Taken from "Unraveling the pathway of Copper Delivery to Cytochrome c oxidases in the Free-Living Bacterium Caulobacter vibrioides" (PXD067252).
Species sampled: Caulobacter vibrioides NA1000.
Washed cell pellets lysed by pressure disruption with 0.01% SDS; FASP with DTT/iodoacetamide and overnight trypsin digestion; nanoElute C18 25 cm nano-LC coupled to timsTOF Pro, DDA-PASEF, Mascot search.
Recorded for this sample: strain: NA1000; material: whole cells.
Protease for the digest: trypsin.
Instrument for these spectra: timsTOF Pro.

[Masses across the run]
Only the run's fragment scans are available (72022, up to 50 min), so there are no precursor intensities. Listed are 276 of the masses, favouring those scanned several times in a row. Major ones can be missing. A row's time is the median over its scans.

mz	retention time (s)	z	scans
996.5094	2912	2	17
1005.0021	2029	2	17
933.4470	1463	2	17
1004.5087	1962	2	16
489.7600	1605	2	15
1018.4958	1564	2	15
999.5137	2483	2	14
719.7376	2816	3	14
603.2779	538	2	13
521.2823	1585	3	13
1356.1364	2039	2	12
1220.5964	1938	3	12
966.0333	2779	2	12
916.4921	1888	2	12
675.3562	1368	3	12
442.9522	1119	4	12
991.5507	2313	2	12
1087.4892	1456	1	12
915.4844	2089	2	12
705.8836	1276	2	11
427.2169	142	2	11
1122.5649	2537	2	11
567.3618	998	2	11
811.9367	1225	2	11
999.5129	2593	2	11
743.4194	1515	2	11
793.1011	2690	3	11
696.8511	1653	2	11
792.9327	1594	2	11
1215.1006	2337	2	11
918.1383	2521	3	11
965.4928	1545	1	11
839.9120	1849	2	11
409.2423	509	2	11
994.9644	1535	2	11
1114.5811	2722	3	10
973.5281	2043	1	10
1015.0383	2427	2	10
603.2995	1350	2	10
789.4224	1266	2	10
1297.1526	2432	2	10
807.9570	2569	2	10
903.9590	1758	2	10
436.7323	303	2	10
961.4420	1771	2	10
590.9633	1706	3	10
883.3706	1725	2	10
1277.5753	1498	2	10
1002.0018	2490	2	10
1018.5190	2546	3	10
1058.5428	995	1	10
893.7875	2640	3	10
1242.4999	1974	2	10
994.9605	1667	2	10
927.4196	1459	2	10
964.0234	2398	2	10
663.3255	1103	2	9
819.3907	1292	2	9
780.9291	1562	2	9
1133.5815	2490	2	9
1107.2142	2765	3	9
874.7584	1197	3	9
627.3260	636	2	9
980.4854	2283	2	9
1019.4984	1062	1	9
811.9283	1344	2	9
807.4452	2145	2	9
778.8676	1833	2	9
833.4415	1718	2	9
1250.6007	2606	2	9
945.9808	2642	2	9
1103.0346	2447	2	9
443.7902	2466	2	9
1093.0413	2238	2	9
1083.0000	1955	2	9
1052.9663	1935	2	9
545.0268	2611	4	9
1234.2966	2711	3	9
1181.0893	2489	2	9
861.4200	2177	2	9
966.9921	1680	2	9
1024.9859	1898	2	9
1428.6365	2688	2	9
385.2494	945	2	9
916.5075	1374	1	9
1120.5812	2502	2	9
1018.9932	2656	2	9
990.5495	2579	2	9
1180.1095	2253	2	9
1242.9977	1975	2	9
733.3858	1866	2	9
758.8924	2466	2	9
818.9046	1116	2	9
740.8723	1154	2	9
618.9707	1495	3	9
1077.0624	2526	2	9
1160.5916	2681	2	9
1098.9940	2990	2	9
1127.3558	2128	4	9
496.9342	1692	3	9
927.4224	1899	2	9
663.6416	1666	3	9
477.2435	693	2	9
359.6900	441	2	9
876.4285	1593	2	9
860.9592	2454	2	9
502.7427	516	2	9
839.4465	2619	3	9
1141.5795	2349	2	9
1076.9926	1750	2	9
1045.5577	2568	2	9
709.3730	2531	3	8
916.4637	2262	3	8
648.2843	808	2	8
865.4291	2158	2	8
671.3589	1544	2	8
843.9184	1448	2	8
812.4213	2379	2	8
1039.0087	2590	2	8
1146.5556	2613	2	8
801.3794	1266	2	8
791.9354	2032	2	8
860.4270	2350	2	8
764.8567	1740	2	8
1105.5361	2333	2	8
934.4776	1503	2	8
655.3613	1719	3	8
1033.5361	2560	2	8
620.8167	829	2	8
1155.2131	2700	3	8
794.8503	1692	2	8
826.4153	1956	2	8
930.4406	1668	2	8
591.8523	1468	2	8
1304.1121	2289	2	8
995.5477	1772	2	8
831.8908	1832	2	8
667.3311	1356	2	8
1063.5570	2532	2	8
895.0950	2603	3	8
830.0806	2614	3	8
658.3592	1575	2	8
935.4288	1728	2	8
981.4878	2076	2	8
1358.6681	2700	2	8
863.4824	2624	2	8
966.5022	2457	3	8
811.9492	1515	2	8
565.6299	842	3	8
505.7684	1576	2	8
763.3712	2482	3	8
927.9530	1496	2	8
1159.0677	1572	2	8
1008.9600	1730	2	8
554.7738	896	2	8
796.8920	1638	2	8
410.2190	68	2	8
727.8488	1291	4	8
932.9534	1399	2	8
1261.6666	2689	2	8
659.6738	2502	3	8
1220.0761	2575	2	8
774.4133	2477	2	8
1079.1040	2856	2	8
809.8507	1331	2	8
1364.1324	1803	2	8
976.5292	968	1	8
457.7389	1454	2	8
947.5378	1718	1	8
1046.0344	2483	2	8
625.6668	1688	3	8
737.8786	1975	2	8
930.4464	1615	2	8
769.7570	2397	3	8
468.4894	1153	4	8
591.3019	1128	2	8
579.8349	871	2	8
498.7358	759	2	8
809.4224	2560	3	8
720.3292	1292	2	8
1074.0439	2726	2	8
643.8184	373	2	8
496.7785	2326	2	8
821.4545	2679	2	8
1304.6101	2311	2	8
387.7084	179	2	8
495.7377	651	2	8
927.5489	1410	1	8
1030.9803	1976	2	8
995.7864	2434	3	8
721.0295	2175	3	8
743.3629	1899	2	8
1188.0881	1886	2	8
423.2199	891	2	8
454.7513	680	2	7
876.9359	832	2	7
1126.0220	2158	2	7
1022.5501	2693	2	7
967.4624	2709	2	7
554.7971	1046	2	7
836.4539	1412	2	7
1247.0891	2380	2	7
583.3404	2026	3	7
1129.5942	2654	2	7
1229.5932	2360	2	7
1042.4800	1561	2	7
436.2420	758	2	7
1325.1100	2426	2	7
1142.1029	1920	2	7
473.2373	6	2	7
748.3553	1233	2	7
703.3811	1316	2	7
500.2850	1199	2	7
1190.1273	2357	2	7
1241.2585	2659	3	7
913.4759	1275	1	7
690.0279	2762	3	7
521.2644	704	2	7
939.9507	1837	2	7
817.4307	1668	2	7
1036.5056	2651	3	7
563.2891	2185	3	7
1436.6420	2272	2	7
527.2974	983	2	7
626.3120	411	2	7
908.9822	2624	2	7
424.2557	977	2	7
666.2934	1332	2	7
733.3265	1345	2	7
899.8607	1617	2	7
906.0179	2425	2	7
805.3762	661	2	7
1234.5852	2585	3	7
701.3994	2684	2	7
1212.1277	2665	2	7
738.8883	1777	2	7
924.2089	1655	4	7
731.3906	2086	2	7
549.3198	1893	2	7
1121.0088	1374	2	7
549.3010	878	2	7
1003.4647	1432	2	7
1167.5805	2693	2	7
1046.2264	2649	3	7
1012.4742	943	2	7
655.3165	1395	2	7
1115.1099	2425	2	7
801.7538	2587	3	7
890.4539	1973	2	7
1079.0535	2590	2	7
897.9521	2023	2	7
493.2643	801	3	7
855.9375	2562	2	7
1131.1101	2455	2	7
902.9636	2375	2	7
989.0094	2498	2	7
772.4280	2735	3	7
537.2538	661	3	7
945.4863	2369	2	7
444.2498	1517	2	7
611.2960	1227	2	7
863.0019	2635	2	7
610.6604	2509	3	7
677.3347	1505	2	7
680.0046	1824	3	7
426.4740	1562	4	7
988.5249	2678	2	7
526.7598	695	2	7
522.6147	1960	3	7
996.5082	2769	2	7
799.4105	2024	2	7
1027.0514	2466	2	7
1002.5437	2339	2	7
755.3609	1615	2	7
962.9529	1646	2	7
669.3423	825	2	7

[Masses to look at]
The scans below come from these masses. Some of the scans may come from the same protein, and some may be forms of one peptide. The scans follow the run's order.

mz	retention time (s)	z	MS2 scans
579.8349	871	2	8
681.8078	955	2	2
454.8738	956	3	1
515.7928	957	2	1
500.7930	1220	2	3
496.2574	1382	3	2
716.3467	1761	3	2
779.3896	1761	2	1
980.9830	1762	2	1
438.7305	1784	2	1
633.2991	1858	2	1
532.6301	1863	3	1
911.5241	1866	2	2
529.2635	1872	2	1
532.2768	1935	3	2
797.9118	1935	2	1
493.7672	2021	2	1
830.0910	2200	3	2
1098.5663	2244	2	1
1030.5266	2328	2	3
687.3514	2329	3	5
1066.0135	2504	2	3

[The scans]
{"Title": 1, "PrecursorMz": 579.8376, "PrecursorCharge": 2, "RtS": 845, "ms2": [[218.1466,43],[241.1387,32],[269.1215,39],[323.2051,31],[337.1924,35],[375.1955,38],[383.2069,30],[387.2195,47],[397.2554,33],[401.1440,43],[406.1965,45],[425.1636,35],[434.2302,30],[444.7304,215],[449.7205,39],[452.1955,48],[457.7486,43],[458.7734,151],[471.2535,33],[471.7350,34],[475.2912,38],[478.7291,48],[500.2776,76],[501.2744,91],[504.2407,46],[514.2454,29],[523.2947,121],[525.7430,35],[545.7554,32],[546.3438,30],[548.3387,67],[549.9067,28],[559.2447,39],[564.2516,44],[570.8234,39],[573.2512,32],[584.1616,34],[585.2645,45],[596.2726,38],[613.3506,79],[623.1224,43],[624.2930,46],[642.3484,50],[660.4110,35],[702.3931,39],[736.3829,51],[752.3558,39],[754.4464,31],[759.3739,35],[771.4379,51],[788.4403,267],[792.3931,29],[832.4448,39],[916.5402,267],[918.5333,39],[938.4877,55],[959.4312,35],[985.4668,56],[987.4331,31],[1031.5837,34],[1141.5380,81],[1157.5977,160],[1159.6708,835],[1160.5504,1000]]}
Ion assignments: 788.4403 y7, 916.5402 y8 +K, 458.7734 y8^2, 523.2947 y9^2 +E, 613.3506 b5
Top candidate: LEKELAEAKK
Confidence in the match: 0.99
From: Alanine--tRNA ligase (alaS, Q9A5C1)

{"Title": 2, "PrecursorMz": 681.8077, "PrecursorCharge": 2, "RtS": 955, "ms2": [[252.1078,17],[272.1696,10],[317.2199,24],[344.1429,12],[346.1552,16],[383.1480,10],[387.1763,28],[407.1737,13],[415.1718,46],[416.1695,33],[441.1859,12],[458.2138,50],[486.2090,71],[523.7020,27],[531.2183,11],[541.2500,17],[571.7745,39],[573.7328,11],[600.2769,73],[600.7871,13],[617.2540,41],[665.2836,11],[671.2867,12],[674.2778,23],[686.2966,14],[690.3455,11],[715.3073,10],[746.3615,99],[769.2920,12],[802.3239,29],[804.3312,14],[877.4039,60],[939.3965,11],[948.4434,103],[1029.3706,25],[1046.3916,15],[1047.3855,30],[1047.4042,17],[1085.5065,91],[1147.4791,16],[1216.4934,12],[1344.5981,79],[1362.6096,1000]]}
Ion assignments: 317.2199 y3 +VAK, 746.3615 y7, 877.4039 y8 +M, 948.4434 y9 +A, 1085.5065 y10 +H, 571.7745 y11^2 +G, 600.2769 y12^2 +G, 415.1718 b4, 486.2090 b5 +A, 617.2540 b6 +M, 674.2778 b7 +G, 802.3239 b8 +Q, 1046.3916 b10 +ED, 523.7020 b10^2, 1216.4934 b12 +VA, 1029.3706 b10-17, 387.1763 a4, 458.2138 a5, 1362.6096 precursor, 252.1078 int. GGH, 344.1429 int. EDV, 1047.4042 b10 M+1
Top candidate: YGGHAMGQEDVAK
Confidence in the match: 0.99
From: Acetylglutamate kinase (argB, B8GYF5)

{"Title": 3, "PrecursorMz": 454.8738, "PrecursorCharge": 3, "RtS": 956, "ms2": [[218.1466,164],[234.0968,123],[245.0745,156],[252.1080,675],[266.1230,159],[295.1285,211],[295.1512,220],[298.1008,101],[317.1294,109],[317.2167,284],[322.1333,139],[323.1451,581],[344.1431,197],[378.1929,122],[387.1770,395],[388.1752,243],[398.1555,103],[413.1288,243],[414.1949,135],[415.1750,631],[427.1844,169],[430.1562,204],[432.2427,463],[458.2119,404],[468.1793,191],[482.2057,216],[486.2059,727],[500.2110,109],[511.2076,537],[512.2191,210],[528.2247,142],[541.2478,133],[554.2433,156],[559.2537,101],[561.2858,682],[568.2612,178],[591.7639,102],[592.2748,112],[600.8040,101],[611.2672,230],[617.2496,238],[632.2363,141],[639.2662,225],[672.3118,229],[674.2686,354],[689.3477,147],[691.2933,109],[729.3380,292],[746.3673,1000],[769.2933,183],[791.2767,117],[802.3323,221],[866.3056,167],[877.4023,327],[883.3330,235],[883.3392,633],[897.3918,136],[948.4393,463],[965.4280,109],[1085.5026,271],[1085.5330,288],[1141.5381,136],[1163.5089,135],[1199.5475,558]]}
Same neutral mass as scan 2, in a different charge state and at about the same time. The peaks in common include scan 2's b6, b7, b8, y3, y7, y8, y9 and y10.
Ion assignments: 218.1466 y2 +AK, 317.2167 y3 +V, 432.2427 y4 +D, 561.2858 y5 +E, 689.3477 y6 +Q, 746.3673 y7 +G, 877.4023 y8 +M, 948.4393 y9 +A, 1085.5026 y10 +H, 1199.5475 y12 +GG, 415.1750 b4, 486.2059 b5 +A, 617.2496 b6 +M, 674.2686 b7 +G, 802.3323 b8 +Q, 672.3118 y6-17, 729.3380 y7-17, 591.7639 y12-17^2, 387.1770 a4, 458.2119 a5, 245.0745 int. ED, 252.1080 int. GGH, 266.1230 int. GHA, 317.1294 int. MGQ, 323.1451 int. GGHA, 344.1431 int. EDV, 430.1562 int. GQED
Top candidate: YGGHAMGQEDVAK
Confidence in the match: 0.99
From: Acetylglutamate kinase (argB, B8GYF5)

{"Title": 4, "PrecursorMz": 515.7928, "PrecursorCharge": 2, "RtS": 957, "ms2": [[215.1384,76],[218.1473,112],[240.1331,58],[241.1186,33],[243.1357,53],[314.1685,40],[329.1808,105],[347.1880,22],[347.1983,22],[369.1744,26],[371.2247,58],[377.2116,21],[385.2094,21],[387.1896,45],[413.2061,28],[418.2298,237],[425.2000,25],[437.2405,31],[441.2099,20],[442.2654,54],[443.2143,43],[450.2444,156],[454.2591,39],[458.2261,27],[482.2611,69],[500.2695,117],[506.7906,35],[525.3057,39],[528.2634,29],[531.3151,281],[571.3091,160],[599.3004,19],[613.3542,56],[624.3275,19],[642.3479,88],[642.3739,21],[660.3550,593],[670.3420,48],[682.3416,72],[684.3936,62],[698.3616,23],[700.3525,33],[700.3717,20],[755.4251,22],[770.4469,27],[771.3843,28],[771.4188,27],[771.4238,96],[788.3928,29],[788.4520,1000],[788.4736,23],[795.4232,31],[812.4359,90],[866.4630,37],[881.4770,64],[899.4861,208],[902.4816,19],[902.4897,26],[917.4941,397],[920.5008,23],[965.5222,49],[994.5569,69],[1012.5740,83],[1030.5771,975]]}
Relative to scan 1, the neutral mass is about 128.09 Da lighter. The peaks in common include scan 1's b5. Moved by the same mass: scan 1's y7 to 660.3550 (y6 here), y8 to 788.4520 (y7 here).
Ion assignments: 218.1473 y2 +AK, 347.1880 y3 +E, 418.2298 y4 +A, 531.3151 y5 +L, 660.3550 y6 +E, 788.4520 y7 +K, 917.4941 y8 +E, 243.1357 b2 +LE, 371.2247 b3 +K, 500.2695 b4 +E, 613.3542 b5 +L, 684.3936 b6 +A, 329.1808 y3-18, 642.3479 y6-18, 770.4469 y7-18, 771.4238 y7-17, 899.4861 y8-18, 450.2444 y8-18^2, 482.2611 b4-18, 795.4232 b7-18, 866.4630 b8-18, 215.1384 a2, 506.7906 precursor-18^2, 1030.5771 precursor, 314.1685 int. ELA, 369.1744 int. EKE-18, 385.2094 int. LAEA, 387.1896 int. EKE, 442.2654 int. KELA, 443.2143 int. ELAE
Top candidate: LEKELAEAK
Confidence in the match: 0.99
From: Alanine--tRNA ligase (alaS, Q9A5C1)

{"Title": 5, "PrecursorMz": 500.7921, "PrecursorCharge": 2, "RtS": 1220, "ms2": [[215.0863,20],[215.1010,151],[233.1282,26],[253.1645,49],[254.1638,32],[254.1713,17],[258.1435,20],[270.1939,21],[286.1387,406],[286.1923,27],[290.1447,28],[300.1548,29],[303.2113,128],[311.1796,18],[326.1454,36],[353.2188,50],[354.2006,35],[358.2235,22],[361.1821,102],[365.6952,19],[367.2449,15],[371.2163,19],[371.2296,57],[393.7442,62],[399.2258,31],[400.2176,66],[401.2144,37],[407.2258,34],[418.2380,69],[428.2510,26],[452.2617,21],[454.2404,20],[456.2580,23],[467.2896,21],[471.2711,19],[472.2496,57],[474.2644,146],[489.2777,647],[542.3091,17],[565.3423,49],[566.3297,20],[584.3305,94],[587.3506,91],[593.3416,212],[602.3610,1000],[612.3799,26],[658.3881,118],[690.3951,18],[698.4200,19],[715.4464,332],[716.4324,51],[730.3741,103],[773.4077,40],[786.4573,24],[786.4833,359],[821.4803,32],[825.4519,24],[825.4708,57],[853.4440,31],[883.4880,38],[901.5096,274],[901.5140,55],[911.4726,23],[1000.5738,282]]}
Ion assignments: 303.2113 y2 +RK, 418.2380 y3 +D, 489.2777 y4 +A, 602.3610 y5 +I, 715.4464 y6 +L, 358.2235 y6^2, 786.4833 y7 +A, 393.7442 y7^2, 901.5096 y8 +D, 215.1010 b2 +VD, 286.1387 b3 +A, 399.2258 b4 +L, 286.1923 y2-17, 401.2144 y3-17, 471.2711 y4-18, 472.2496 y4-17, 698.4200 y6-17, 883.4880 y8-18, 565.3423 b6-18, 258.1435 a3, 371.2296 a4, 1000.5738 precursor, 300.1548 int. DAL, 456.2580 int. IADR
Top candidate: VDALIADRK
Confidence in the match: 0.99
From: Alanine--tRNA ligase (alaS, Q9A5C1)
Probably co-isolated: IRPPEPYK (2+), giving 270.1939 b2, 367.2449 b3, 407.2258 y3, 593.3416 b5, 690.3951 b6, 730.3741 y6

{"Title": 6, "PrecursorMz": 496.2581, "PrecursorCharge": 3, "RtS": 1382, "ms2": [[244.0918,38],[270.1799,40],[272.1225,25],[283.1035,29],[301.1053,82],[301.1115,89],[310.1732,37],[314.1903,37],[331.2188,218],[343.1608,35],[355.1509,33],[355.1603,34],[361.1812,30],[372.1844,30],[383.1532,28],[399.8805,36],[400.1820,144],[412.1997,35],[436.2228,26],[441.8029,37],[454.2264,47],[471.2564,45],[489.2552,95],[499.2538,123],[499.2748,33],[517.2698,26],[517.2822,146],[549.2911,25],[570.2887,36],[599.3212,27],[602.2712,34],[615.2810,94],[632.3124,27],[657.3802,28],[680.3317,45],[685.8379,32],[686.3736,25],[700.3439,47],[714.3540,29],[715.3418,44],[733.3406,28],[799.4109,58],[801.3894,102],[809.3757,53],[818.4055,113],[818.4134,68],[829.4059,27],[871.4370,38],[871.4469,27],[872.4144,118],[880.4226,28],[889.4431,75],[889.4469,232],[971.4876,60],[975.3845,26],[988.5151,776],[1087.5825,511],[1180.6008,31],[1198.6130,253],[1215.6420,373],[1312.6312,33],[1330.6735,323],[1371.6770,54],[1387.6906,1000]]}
Ion assignments: 331.2188 y2 +RR, 517.2822 y4 +AD, 632.3124 y5 +D, 818.4134 y7 +SV, 889.4469 y8 +A, 988.5151 y9 +V, 1087.5825 y10 +V, 1215.6420 y11 +Q, 1330.6735 y12 +D, 1387.6906 y13 +G, 272.1225 b3 +VGD, 400.1820 b4 +Q, 499.2538 b5 +V, 1312.6312 b13, 314.1903 y2-17, 499.2748 y4-18, 615.2810 y5-17, 714.3540 y6-17, 801.3894 y7-17, 871.4370 y8-18, 872.4144 y8-17, 436.2228 y8-18^2, 971.4876 y9-17, 1198.6130 y11-17, 599.3212 y11-18^2, 685.8379 y13-17^2, 383.1532 b4-17, 372.1844 a4, 471.2564 a5, 244.0918 int. DQ, 270.1799 int. VVA, 301.1115 int. GDQ, 343.1608 int. DQV
Top candidate: VGDQVVASVDADRR
Confidence in the match: 0.99
From: Alanine--tRNA ligase (alaS, Q9A5C1)

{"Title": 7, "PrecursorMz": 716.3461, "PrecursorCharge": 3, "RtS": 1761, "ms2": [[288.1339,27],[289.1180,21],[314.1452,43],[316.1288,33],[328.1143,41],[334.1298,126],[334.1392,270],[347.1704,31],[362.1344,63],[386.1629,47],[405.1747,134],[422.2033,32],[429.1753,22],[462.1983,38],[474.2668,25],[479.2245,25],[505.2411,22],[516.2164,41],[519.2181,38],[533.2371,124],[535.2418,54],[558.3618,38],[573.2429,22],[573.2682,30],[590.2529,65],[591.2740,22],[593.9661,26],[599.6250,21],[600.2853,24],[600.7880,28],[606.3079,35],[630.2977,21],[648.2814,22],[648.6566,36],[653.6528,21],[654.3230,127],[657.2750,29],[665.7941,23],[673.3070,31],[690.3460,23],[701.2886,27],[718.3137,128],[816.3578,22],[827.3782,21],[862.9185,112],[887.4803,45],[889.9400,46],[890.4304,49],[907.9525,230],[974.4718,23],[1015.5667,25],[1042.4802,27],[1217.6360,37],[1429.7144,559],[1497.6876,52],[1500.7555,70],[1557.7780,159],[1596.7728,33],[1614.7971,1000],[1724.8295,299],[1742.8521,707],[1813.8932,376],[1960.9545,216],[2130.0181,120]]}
Ion assignments: 558.3618 y6, 887.4803 y9 +AEE, 1015.5667 y10 +K, 1217.6360 y12 +DS, 1429.7144 y14 +PD, 1500.7555 y15 +A, 1557.7780 y16 +G, 1614.7971 y17 +G, 1742.8521 y18 +Q, 1813.8932 y19 +A, 1960.9545 y20 +F, 654.3230 y20^3, 334.1392 b3 +ADF, 405.1747 b4 +A, 533.2371 b5 +Q, 590.2529 b6 +G, 718.3137 b8 +GA, 1596.7728 y17-18, 1724.8295 y18-18, 862.9185 y18-18^2, 316.1288 b3-18, 701.2886 b8-17, 505.2411 a5, 314.1452 int. AQGG, 328.1143 int. PDD, 347.1704 int. FAQ, 462.1983 int. DFAQ
Top candidate: ADFAQGGAPDDSKAEEGLAAVK
Confidence in the match: 0.99
From: Alanine--tRNA ligase (alaS, Q9A5C1)

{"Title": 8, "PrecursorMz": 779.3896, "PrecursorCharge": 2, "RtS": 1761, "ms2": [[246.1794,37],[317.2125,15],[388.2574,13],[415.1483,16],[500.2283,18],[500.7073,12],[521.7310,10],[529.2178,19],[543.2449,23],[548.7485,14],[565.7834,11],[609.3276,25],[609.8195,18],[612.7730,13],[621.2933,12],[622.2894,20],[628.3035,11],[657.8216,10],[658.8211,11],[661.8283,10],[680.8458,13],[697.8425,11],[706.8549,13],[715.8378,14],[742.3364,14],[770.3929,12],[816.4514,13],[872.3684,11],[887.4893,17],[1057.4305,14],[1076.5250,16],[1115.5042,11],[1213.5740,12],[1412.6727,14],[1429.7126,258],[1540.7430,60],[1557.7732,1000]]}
Ion assignments: 246.1794 y2 +VK, 317.2125 y3 +A, 388.2574 y4 +A, 816.4514 y8, 887.4893 y9 +A, 609.3276 y12^2 +DSK, 1429.7126 y14 +PD, 742.3364 b8, 500.7073 b10^2 +EE, 1057.4305 b11 +G, 529.2178 b11^2, 621.2933 b13^2 +LA, 657.8216 y13-18^2, 1412.6727 y14-17, 706.8549 y14-17^2, 612.7730 b13-17^2, 770.3929 precursor-18^2, 1557.7732 precursor, 415.1483 int. PDDS
Top candidate: GAPDDSKAEEGLAAVK
Confidence in the match: 0.99
From: Alanine--tRNA ligase (alaS, Q9A5C1)

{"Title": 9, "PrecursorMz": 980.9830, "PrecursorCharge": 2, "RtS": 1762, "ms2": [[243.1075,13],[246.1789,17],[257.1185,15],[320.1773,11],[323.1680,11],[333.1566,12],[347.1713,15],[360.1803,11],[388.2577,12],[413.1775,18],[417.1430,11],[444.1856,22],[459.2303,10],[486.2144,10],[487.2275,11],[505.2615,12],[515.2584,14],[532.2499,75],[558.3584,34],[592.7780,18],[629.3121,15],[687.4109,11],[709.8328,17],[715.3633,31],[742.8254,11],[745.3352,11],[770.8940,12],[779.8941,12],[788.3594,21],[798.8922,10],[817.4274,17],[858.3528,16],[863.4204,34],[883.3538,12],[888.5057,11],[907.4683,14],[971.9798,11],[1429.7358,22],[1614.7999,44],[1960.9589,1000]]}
Compared with scan 7, this peptide measures about 186.07 Da lighter. Recurring here: that scan's y6, y14 and y17. Shifted by that mass: that scan's b5 to 347.1713 (b3 here), b8 to 532.2499 (b6 here).
Ion assignments: 246.1789 y2 +VK, 388.2577 y4 +AA, 558.3584 y6 +GL, 687.4109 y7 +E, 1429.7358 y14, 715.3633 y14^2, 1614.7999 y17 +GGA, 347.1713 b3 +FAQ, 532.2499 b6 +GGA, 629.3121 b7 +P, 798.8922 y17-18^2, 863.4204 y18-17^2, 444.1856 b5-17, 971.9798 precursor-18^2, 1960.9589 precursor, 243.1075 int. QGG
Top candidate: FAQGGAPDDSKAEEGLAAVK
Confidence in the match: 0.90
From: Alanine--tRNA ligase (alaS, Q9A5C1)

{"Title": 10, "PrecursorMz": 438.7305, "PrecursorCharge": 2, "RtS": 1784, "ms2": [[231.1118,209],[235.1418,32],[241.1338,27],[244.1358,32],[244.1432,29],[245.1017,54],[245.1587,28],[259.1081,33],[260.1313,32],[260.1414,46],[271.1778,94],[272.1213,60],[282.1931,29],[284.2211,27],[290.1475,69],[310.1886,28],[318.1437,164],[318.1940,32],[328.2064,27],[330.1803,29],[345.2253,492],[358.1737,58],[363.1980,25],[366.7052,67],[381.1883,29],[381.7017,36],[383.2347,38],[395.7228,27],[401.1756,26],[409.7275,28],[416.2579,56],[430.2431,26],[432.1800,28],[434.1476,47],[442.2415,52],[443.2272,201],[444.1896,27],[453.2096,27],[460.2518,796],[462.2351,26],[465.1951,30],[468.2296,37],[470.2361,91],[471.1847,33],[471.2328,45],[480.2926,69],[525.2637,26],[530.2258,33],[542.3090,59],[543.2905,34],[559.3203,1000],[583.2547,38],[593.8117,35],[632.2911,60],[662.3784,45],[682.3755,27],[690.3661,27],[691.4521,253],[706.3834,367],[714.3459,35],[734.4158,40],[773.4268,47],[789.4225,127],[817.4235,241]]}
Ion assignments: 345.2253 y3 +GLR, 460.2518 y4 +D, 559.3203 y5 +V, 706.3834 y6 +F, 789.4225 y7 +T[Dehydrated], 318.1437 b3 +ST[Dehydrated]F, 271.1778 y2-17, 442.2415 y4-18, 443.2272 y4-17, 290.1475 a3, 231.1118 int. T[Dehydrated]F, 272.1213 int. VDG, 330.1803 int. T[Dehydrated]FV
Top candidate: ST[Dehydrated]FVDGLR
Confidence in the match: 0.85
Other contenders: S[Dehydrated]TFVDGLR (prob. 0.05)
From: Acetylglutamate kinase (argB, B8GYF5)

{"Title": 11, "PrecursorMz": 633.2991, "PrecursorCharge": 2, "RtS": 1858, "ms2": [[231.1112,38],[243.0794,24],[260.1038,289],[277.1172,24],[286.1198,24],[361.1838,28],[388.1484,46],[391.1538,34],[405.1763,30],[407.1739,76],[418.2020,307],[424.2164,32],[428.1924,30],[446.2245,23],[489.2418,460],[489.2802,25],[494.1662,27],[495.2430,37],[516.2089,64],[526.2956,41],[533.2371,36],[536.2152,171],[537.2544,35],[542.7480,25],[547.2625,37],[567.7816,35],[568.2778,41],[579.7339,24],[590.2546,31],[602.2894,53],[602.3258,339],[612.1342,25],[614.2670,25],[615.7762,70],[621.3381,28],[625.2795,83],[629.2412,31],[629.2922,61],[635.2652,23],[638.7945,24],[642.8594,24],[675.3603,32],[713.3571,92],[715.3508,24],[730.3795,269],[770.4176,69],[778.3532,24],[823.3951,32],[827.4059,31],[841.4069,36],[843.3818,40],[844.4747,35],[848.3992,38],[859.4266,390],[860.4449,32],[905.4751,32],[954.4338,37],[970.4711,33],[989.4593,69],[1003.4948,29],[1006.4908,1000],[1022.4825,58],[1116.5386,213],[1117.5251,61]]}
Ion assignments: 361.1838 y3 +GER, 418.2020 y4 +G, 489.2418 y5 +A, 602.3258 y6 +L, 730.3795 y7 +Q, 859.4266 y8 +E, 1006.4908 y9 +F, 567.7816 y10^2 +Q, 260.1038 b2 +MQ, 407.1739 b3 +F, 536.2152 b4 +E, 848.3992 b7 +QLA, 713.3571 y7-17, 841.4069 y8-18, 989.4593 y9-17, 495.2430 y9-17^2, 1116.5386 y10-18, 1117.5251 y10-17, 243.0794 b2-17, 277.1172 int. FE, 405.1763 int. QFE, 533.2371 int. QFEQ, 568.2778 y10^2 M+1
Top candidate: MQFEQLAGGER
Confidence in the match: 0.99
From: Alanine--tRNA ligase (alaS, Q9A5C1)

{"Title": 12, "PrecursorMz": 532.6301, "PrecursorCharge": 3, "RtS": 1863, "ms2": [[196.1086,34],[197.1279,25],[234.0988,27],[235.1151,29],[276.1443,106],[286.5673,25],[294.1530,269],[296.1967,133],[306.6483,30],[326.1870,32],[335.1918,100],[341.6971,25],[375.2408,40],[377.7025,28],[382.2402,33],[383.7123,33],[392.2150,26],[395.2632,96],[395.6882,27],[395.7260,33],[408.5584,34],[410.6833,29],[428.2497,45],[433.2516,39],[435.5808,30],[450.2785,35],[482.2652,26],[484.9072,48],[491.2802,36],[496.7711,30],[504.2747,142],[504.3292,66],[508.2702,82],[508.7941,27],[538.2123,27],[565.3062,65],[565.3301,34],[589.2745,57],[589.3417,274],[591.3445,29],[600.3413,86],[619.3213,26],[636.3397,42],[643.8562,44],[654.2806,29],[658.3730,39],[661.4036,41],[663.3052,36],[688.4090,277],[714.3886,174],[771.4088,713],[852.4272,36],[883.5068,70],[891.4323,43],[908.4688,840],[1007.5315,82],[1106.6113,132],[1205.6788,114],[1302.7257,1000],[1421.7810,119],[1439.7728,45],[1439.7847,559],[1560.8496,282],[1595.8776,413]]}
Ion assignments: 375.2408 y3 +ISR, 600.3413 y5 +PQ, 714.3886 y7 +GG, 771.4088 y8 +G, 908.4688 y9 +H, 1007.5315 y10 +V, 504.2747 y10^2, 1106.6113 y11 +V, 1205.6788 y12 +V, 1302.7257 y13 +P, 1439.7847 y14 +H, 294.1530 b3 +GVH, 196.1086 b4^2 +P, 589.3417 b6 +VV, 688.4090 b7 +V, 1421.7810 b15, 377.7025 y8-17^2, 891.4323 y9-17, 276.1443 b3-18, 1595.8776 precursor, 197.1279 int. PV, 296.1967 int. PVV, 395.2632 int. PVVV
Top candidate: GVHPVVVHGGGPQISR
Confidence in the match: 0.99
From: Acetylglutamate kinase (argB, B8GYF5)

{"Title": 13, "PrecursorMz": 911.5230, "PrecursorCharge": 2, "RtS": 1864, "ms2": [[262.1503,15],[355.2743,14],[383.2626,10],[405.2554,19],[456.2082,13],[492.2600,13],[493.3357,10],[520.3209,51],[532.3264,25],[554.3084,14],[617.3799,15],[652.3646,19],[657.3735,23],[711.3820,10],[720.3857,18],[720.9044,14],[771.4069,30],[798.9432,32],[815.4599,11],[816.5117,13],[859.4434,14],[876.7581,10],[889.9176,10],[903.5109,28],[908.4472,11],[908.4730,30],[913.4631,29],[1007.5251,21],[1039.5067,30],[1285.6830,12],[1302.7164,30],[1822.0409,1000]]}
Compared with scan 12, the neutral mass is about 226.16 Da heavier. Shared peaks include that scan's y8, y9, y10 and y13. Moved by the same mass: that scan's b3 to 520.3209 (b5 here).
Ion assignments: 262.1503 y2 +SR, 657.3735 y6, 771.4069 y8 +GG, 908.4730 y9 +H, 1007.5251 y10 +V, 1302.7164 y13 +PVV, 720.3857 y14^2 +H, 383.2626 b4, 520.3209 b5 +H, 617.3799 b6 +P, 1285.6830 y13-17, 711.3820 y14-18^2, 815.4599 b17-18^2, 1822.0409 precursor
Top candidate: LLGVHPVVVHGGGPQISR
Confidence in the match: 0.90
From: Acetylglutamate kinase (argB, B8GYF5)

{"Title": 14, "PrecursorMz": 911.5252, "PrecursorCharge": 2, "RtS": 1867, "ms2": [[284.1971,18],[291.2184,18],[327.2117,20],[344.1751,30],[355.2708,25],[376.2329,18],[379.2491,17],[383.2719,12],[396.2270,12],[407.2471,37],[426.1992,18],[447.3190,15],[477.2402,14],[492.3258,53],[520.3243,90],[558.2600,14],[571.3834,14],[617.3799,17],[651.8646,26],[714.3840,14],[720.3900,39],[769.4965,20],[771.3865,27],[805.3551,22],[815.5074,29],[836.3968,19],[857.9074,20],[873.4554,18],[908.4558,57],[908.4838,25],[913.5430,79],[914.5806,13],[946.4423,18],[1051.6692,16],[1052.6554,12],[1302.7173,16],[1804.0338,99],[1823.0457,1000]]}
Same precursor as scan 13 and at about the same time. The peaks in common include that scan's b4, b5, b6, y9, y13 and y14^2.
Ion assignments: 714.3840 y7, 908.4558 y9 +HG, 1302.7173 y13, 651.8646 y13^2, 720.3900 y14^2 +H, 284.1971 b3 +LLG, 383.2719 b4 +V, 520.3243 b5 +H, 617.3799 b6 +P, 815.5074 b8 +VV, 914.5806 b9 +V, 355.2708 a4, 492.3258 a5
Top candidate: LLGVHPVVVHGGGPQISR
Confidence in the match: 0.90
From: Acetylglutamate kinase (argB, B8GYF5)

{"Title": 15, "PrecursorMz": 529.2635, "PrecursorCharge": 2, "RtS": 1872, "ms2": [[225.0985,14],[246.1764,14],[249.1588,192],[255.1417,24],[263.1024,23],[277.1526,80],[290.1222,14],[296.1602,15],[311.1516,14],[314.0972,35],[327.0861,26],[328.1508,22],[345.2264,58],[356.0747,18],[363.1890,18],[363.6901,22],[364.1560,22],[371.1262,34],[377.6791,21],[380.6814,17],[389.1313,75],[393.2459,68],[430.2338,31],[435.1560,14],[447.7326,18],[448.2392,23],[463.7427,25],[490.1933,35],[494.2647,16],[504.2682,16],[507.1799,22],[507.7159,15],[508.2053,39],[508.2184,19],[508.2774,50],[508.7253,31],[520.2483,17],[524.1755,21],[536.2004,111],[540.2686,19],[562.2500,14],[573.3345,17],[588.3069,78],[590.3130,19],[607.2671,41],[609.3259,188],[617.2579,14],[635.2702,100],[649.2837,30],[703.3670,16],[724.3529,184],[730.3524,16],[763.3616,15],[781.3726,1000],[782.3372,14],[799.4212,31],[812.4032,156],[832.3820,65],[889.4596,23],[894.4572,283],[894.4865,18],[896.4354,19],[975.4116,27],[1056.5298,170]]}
Ion assignments: 393.2459 y3 +FVK, 508.2774 y4 +D, 609.3259 y5 +T, 724.3529 y6 +D, 781.3726 y7 +G, 894.4572 y8 +L, 447.7326 y8^2, 277.1526 b2 +YL, 296.1602 y5-18^2, 763.3616 y7-18, 249.1588 a2, 263.1024 int. DF, 389.1313 int. GDTD
Top candidate: YLGDTDFVK
Confidence in the match: 0.99
From: Glutathione hydrolase proenzyme (CCNA_01035, A0A0H3C5B7)

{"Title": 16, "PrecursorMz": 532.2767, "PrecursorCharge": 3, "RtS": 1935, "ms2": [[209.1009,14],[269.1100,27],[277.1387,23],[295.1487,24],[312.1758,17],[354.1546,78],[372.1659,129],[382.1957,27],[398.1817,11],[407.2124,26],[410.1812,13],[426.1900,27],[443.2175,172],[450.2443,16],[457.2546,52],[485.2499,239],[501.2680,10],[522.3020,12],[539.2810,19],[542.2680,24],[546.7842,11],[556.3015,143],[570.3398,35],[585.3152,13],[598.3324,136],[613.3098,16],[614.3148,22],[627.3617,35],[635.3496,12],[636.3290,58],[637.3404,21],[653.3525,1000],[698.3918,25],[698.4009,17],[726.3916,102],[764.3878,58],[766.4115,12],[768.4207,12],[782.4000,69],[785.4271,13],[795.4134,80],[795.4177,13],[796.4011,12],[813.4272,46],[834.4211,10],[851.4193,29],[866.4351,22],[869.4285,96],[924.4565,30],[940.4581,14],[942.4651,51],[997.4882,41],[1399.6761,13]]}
Ion assignments: 312.1758 y2 +HR, 443.2175 y3 +M, 556.3015 y4 +L, 653.3525 y5 +P, 782.4000 y6 +E, 869.4285 y7 +S, 940.4581 y8 +A, 997.4882 y9 +G, 209.1009 b2 +HA, 372.1659 b3 +Y, 485.2499 b4 +L, 598.3324 b5 +L, 726.3916 b7 +GA, 813.4272 b8 +S, 407.2124 b8^2, 942.4651 b9 +E, 295.1487 y2-17, 426.1900 y3-17, 539.2810 y4-17, 636.3290 y5-17, 764.3878 y6-18, 851.4193 y7-18, 546.7842 y10-18^2, 354.1546 b3-18, 637.3404 b6-18, 795.4134 b8-18, 924.4565 b9-18, 457.2546 a4, 570.3398 a5, 698.4009 a7, 785.4271 a8
Top candidate: HAYLLGASEPLMHR
Confidence in the match: 0.99
From: Alanine--tRNA ligase (alaS, Q9A5C1)

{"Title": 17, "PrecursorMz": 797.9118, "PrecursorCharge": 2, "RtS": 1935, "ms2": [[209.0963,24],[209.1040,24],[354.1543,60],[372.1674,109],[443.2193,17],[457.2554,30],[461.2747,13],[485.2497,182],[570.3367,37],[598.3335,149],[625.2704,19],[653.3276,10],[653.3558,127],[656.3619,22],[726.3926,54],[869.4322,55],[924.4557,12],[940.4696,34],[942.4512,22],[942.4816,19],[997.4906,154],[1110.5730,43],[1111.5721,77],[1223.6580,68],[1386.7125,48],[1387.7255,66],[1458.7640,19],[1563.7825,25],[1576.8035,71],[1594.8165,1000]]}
The same neutral mass as scan 16, at another charge and at about the same time. The peaks in common include scan 16's b4, b5, b7, y3, y5, y7, y8 and y9.
Ion assignments: 443.2193 y3 +MHR, 653.3558 y5 +PL, 869.4322 y7 +SE, 940.4696 y8 +A, 997.4906 y9 +G, 1110.5730 y10 +L, 1223.6580 y11 +L, 1386.7125 y12 +Y, 209.1040 b2 +HA, 372.1674 b3 +Y, 485.2497 b4 +L, 598.3335 b5 +L, 726.3926 b7 +GA, 354.1543 b3-18, 924.4557 b9-18, 457.2554 a4, 570.3367 a5, 1594.8165 precursor, 461.2747 int. AYLL, 1387.7255 y12 M+1
Top candidate: HAYLLGASEPLMHR
Confidence in the match: 0.99
From: Alanine--tRNA ligase (alaS, Q9A5C1)

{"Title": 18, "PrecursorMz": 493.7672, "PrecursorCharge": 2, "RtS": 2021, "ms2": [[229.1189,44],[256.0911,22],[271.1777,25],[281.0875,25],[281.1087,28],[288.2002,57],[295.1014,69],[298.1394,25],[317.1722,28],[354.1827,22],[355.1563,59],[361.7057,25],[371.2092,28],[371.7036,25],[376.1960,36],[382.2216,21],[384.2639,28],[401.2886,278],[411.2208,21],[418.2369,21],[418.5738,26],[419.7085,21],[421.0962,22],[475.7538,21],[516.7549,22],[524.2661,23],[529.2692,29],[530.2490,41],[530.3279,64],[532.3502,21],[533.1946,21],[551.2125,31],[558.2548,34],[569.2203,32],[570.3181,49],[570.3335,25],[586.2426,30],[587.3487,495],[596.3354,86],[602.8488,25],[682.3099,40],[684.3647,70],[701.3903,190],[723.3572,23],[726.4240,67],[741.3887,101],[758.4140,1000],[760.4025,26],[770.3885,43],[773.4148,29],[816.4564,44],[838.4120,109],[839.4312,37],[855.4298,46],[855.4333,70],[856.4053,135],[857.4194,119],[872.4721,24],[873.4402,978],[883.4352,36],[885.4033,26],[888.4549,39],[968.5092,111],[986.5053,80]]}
Ion assignments: 288.2002 y2 +IR, 401.2886 y3 +L, 530.3279 y4 +E, 587.3487 y5 +G, 701.3903 y6 +N, 758.4140 y7 +G, 873.4402 y8 +D, 229.1189 b2 +LD, 586.2426 b6, 271.1777 y2-17, 384.2639 y3-17, 570.3181 y5-17, 684.3647 y6-17, 741.3887 y7-17, 855.4333 y8-18, 856.4053 y8-17, 569.2203 b6-17, 682.3099 b7-17
Top candidate: LDGNGELIR
Confidence in the match: 0.99
From: Acetylglutamate kinase (argB, B8GYF5)

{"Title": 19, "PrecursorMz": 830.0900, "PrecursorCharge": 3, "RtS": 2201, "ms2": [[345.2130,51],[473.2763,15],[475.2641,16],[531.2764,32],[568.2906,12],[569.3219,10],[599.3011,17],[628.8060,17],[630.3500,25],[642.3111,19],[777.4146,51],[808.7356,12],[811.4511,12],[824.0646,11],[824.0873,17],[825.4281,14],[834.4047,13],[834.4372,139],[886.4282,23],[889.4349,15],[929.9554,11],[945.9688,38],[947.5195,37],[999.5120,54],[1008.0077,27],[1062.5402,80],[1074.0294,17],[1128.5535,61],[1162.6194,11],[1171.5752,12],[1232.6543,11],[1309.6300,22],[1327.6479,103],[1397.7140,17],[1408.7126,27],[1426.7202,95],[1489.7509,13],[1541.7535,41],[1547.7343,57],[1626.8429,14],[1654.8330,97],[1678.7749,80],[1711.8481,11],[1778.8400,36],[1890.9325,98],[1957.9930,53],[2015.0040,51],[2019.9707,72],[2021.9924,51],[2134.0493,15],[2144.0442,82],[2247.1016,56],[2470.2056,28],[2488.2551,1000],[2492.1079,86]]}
Ion assignments: 345.2130 y3 +PTK, 531.2764 y5 +GE, 630.3500 y6 +V, 777.4146 y7 +F, 834.4372 y8 +G, 947.5195 y9 +L, 1062.5402 y10 +D, 1232.6543 y12 +AV, 1489.7509 y14 +EQ, 473.2763 b4, 886.4282 b8, 999.5120 b9 +I, 1128.5535 b10 +E, 628.8060 b11^2 +Q, 1327.6479 b12 +A, 1426.7202 b13 +V, 1541.7535 b14 +D, 1654.8330 b15 +L, 1711.8481 b16 +G, 929.9554 b17^2 +F, 1957.9930 b18 +V, 2015.0040 b19 +G, 1008.0077 b19^2, 2144.0442 b20 +E, 1171.5752 b22^2 +PT, 1309.6300 b12-18, 1408.7126 b13-18, 1626.8429 a15, 824.0873 precursor-18^3, 2488.2551 precursor
Top candidate: TKKDPDSNIEQAVDLGFVGEPTK
Confidence in the match: 0.99
From: Acetylglutamate kinase (argB, B8GYF5)
Probably co-isolated: IENLEIVMPAEDVPGGERPMHR (3+), giving 599.3011 b5, 811.4511 b7, 1547.7343 y14, 1678.7749 y15, 1890.9325 y17, 2019.9707 y18, 2247.1016 y20

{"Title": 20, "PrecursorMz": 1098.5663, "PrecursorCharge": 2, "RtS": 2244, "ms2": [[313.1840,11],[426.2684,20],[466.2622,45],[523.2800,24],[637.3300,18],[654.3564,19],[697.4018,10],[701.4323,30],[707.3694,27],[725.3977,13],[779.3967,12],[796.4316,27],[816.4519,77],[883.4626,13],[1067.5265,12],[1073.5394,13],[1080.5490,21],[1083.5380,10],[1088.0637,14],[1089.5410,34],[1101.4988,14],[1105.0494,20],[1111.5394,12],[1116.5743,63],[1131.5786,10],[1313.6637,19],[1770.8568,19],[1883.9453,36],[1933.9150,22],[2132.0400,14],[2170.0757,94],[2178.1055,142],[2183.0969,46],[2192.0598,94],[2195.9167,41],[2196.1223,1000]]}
Ion assignments: 701.4323 y7, 816.4519 y8 +N[Deamidated], 1313.6637 y13, 1770.8568 y20, 1883.9453 y21 +L, 313.1840 b3 +QLA, 426.2684 b4 +L, 654.3564 b8, 725.3977 b9 +A, 796.4316 b10 +A, 883.4626 b11 +S, 466.2622 b5-17, 523.2800 b6-17, 637.3300 b8-17, 707.3694 b9-18, 779.3967 b10-17, 1933.9150 b22-17, 697.4018 a9, 1089.5410 precursor-18^2, 2196.1223 precursor
Top candidate: QLALGGGGAASGPEDVN[Deamidated]GTALIAR
Confidence in the match: 0.90
From: Alanine--tRNA ligase (alaS, Q9A5C1)

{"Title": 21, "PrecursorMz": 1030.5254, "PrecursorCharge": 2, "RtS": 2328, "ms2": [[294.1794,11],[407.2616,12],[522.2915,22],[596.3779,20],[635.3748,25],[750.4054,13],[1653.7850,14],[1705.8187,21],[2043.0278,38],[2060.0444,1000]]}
Ion assignments: 294.1794 y2 +FK, 407.2616 y3 +L, 522.2915 y4 +D, 635.3748 y5 +I, 750.4054 y6 +D, 1705.8187 y14, 596.3779 b6, 1653.7850 b15, 2060.0444 precursor
Top candidate: IAAVLQGQHDNYDIDLFK
Confidence in the match: 0.90
From: Alanine--tRNA ligase (alaS, Q9A5C1)

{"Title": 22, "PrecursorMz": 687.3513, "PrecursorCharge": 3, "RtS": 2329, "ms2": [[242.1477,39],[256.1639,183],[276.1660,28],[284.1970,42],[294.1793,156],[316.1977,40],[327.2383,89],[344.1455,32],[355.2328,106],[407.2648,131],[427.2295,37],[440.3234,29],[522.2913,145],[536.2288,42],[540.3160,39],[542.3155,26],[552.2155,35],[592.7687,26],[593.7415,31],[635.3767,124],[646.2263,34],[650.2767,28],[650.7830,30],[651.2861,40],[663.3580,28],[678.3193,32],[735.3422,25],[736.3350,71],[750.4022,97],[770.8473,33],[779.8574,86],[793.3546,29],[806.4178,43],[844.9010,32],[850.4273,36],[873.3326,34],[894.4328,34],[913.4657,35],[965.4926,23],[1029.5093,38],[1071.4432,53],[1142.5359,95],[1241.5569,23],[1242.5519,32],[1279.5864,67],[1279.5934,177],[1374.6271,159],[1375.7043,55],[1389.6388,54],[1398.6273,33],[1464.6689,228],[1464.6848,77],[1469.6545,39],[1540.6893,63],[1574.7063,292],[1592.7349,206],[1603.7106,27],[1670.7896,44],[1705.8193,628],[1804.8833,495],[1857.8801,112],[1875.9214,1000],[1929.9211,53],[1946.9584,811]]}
The same neutral mass as scan 21, in a different charge state and at about the same time. The peaks in common include scan 21's y2, y3, y4, y5, y6 and y14.
Ion assignments: 294.1793 y2 +FK, 407.2648 y3 +L, 522.2913 y4 +D, 635.3767 y5 +I, 750.4022 y6 +D, 913.4657 y7 +Y, 1142.5359 y9 +DN, 1279.5934 y10 +H, 1464.6689 y12 +GQ, 1592.7349 y13 +Q, 1705.8193 y14 +L, 1804.8833 y15 +V, 1875.9214 y16 +A, 1946.9584 y17 +A, 256.1639 b3 +IAA, 355.2328 b4 +V, 1389.6388 y11-18, 844.9010 y14-17^2, 894.4328 y15-17^2, 1929.9211 y17-17, 327.2383 a4, 242.1477 int. LQ, 284.1970 int. AVL, 344.1455 int. DID, 427.2295 int. LQGQ
Top candidate: IAAVLQGQHDNYDIDLFK
Confidence in the match: 0.99
From: Alanine--tRNA ligase (alaS, Q9A5C1)

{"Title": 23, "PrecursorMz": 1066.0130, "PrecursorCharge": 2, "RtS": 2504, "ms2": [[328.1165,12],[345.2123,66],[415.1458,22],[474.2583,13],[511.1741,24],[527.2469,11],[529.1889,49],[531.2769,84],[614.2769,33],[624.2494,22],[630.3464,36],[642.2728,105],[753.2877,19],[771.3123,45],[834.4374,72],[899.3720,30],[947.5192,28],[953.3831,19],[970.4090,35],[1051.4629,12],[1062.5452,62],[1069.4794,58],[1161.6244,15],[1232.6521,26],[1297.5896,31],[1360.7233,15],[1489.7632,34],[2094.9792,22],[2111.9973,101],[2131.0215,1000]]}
Relative to scan 19, the neutral mass is about 357.24 Da lighter. Shared peaks include scan 19's y3, y5, y6, y8, y9, y10, y12 and y14. Moved by the same mass: scan 19's b8 to 529.1889 (b5 here), b9 to 642.2728 (b6 here), b10 to 771.3123 (b7 here), b12 to 970.4090 (b9 here), b13 to 1069.4794 (b10 here).
Ion assignments: 345.2123 y3 +PTK, 474.2583 y4 +E, 531.2769 y5 +G, 630.3464 y6 +V, 834.4374 y8 +GF, 947.5192 y9 +L, 1062.5452 y10 +D, 1161.6244 y11 +V, 1232.6521 y12 +A, 1360.7233 y13 +Q, 1489.7632 y14 +E, 328.1165 b3 +DPD, 415.1458 b4 +S, 529.1889 b5 +N, 642.2728 b6 +I, 771.3123 b7 +E, 899.3720 b8 +Q, 970.4090 b9 +A, 1069.4794 b10 +V, 1297.5896 b12 +DL, 511.1741 b5-18, 953.3831 b9-17, 1051.4629 b10-18, 614.2769 a6, 2131.0215 precursor, 527.2469 int. PDSNI
Top candidate: DPDSNIEQAVDLGFVGEPTK
Confidence in the match: 0.99
From: Acetylglutamate kinase (argB, B8GYF5)

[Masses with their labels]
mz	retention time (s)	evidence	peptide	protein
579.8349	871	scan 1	LEKELAEAKK	alaS
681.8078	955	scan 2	YGGHAMGQEDVAK	argB
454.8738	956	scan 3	YGGHAMGQEDVAK	argB
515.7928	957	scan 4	LEKELAEAK	alaS
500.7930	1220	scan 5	VDALIADRK	alaS
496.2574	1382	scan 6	VGDQVVASVDADRR	alaS
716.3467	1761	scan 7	ADFAQGGAPDDSKAEEGLAAVK	alaS
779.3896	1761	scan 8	GAPDDSKAEEGLAAVK	alaS
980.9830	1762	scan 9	FAQGGAPDDSKAEEGLAAVK	alaS
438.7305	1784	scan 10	ST[Dehydrated]FVDGLR (site uncertain)	argB
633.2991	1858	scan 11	MQFEQLAGGER	alaS
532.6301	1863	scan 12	GVHPVVVHGGGPQISR	argB
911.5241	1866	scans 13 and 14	LLGVHPVVVHGGGPQISR	argB
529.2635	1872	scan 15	YLGDTDFVK	Glutathione hydrolase proenzyme (A0A0H3C5B7)
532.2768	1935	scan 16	HAYLLGASEPLMHR	alaS
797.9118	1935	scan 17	HAYLLGASEPLMHR	alaS
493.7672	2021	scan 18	LDGNGELIR	argB
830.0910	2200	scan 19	TKKDPDSNIEQAVDLGFVGEPTK	argB
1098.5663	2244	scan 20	QLALGGGGAASGPEDVN[Deamidated]GTALIAR	alaS
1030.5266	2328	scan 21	IAAVLQGQHDNYDIDLFK	alaS
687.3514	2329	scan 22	IAAVLQGQHDNYDIDLFK	alaS
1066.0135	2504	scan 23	DPDSNIEQAVDLGFVGEPTK	argB

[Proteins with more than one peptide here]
- Scans 1, 4, 5, 6, 7, 8, 9, 11, 16, 17, 20, 21 and 22: 11 peptides of Alanine--tRNA ligase (alaS, Q9A5C1). These scans cover residues 207-217, 234-251, 312-325, 543-556, 739-747, 749-782 and 854-875 of its 880 residues.
- Scans 2, 3, 10, 12, 13, 14, 18, 19 and 23: 7 peptides of Acetylglutamate kinase (argB, B8GYF5). These scans cover residues 35-47, 58-75, 84-91, 147-169 and 231-239 of its 304 residues.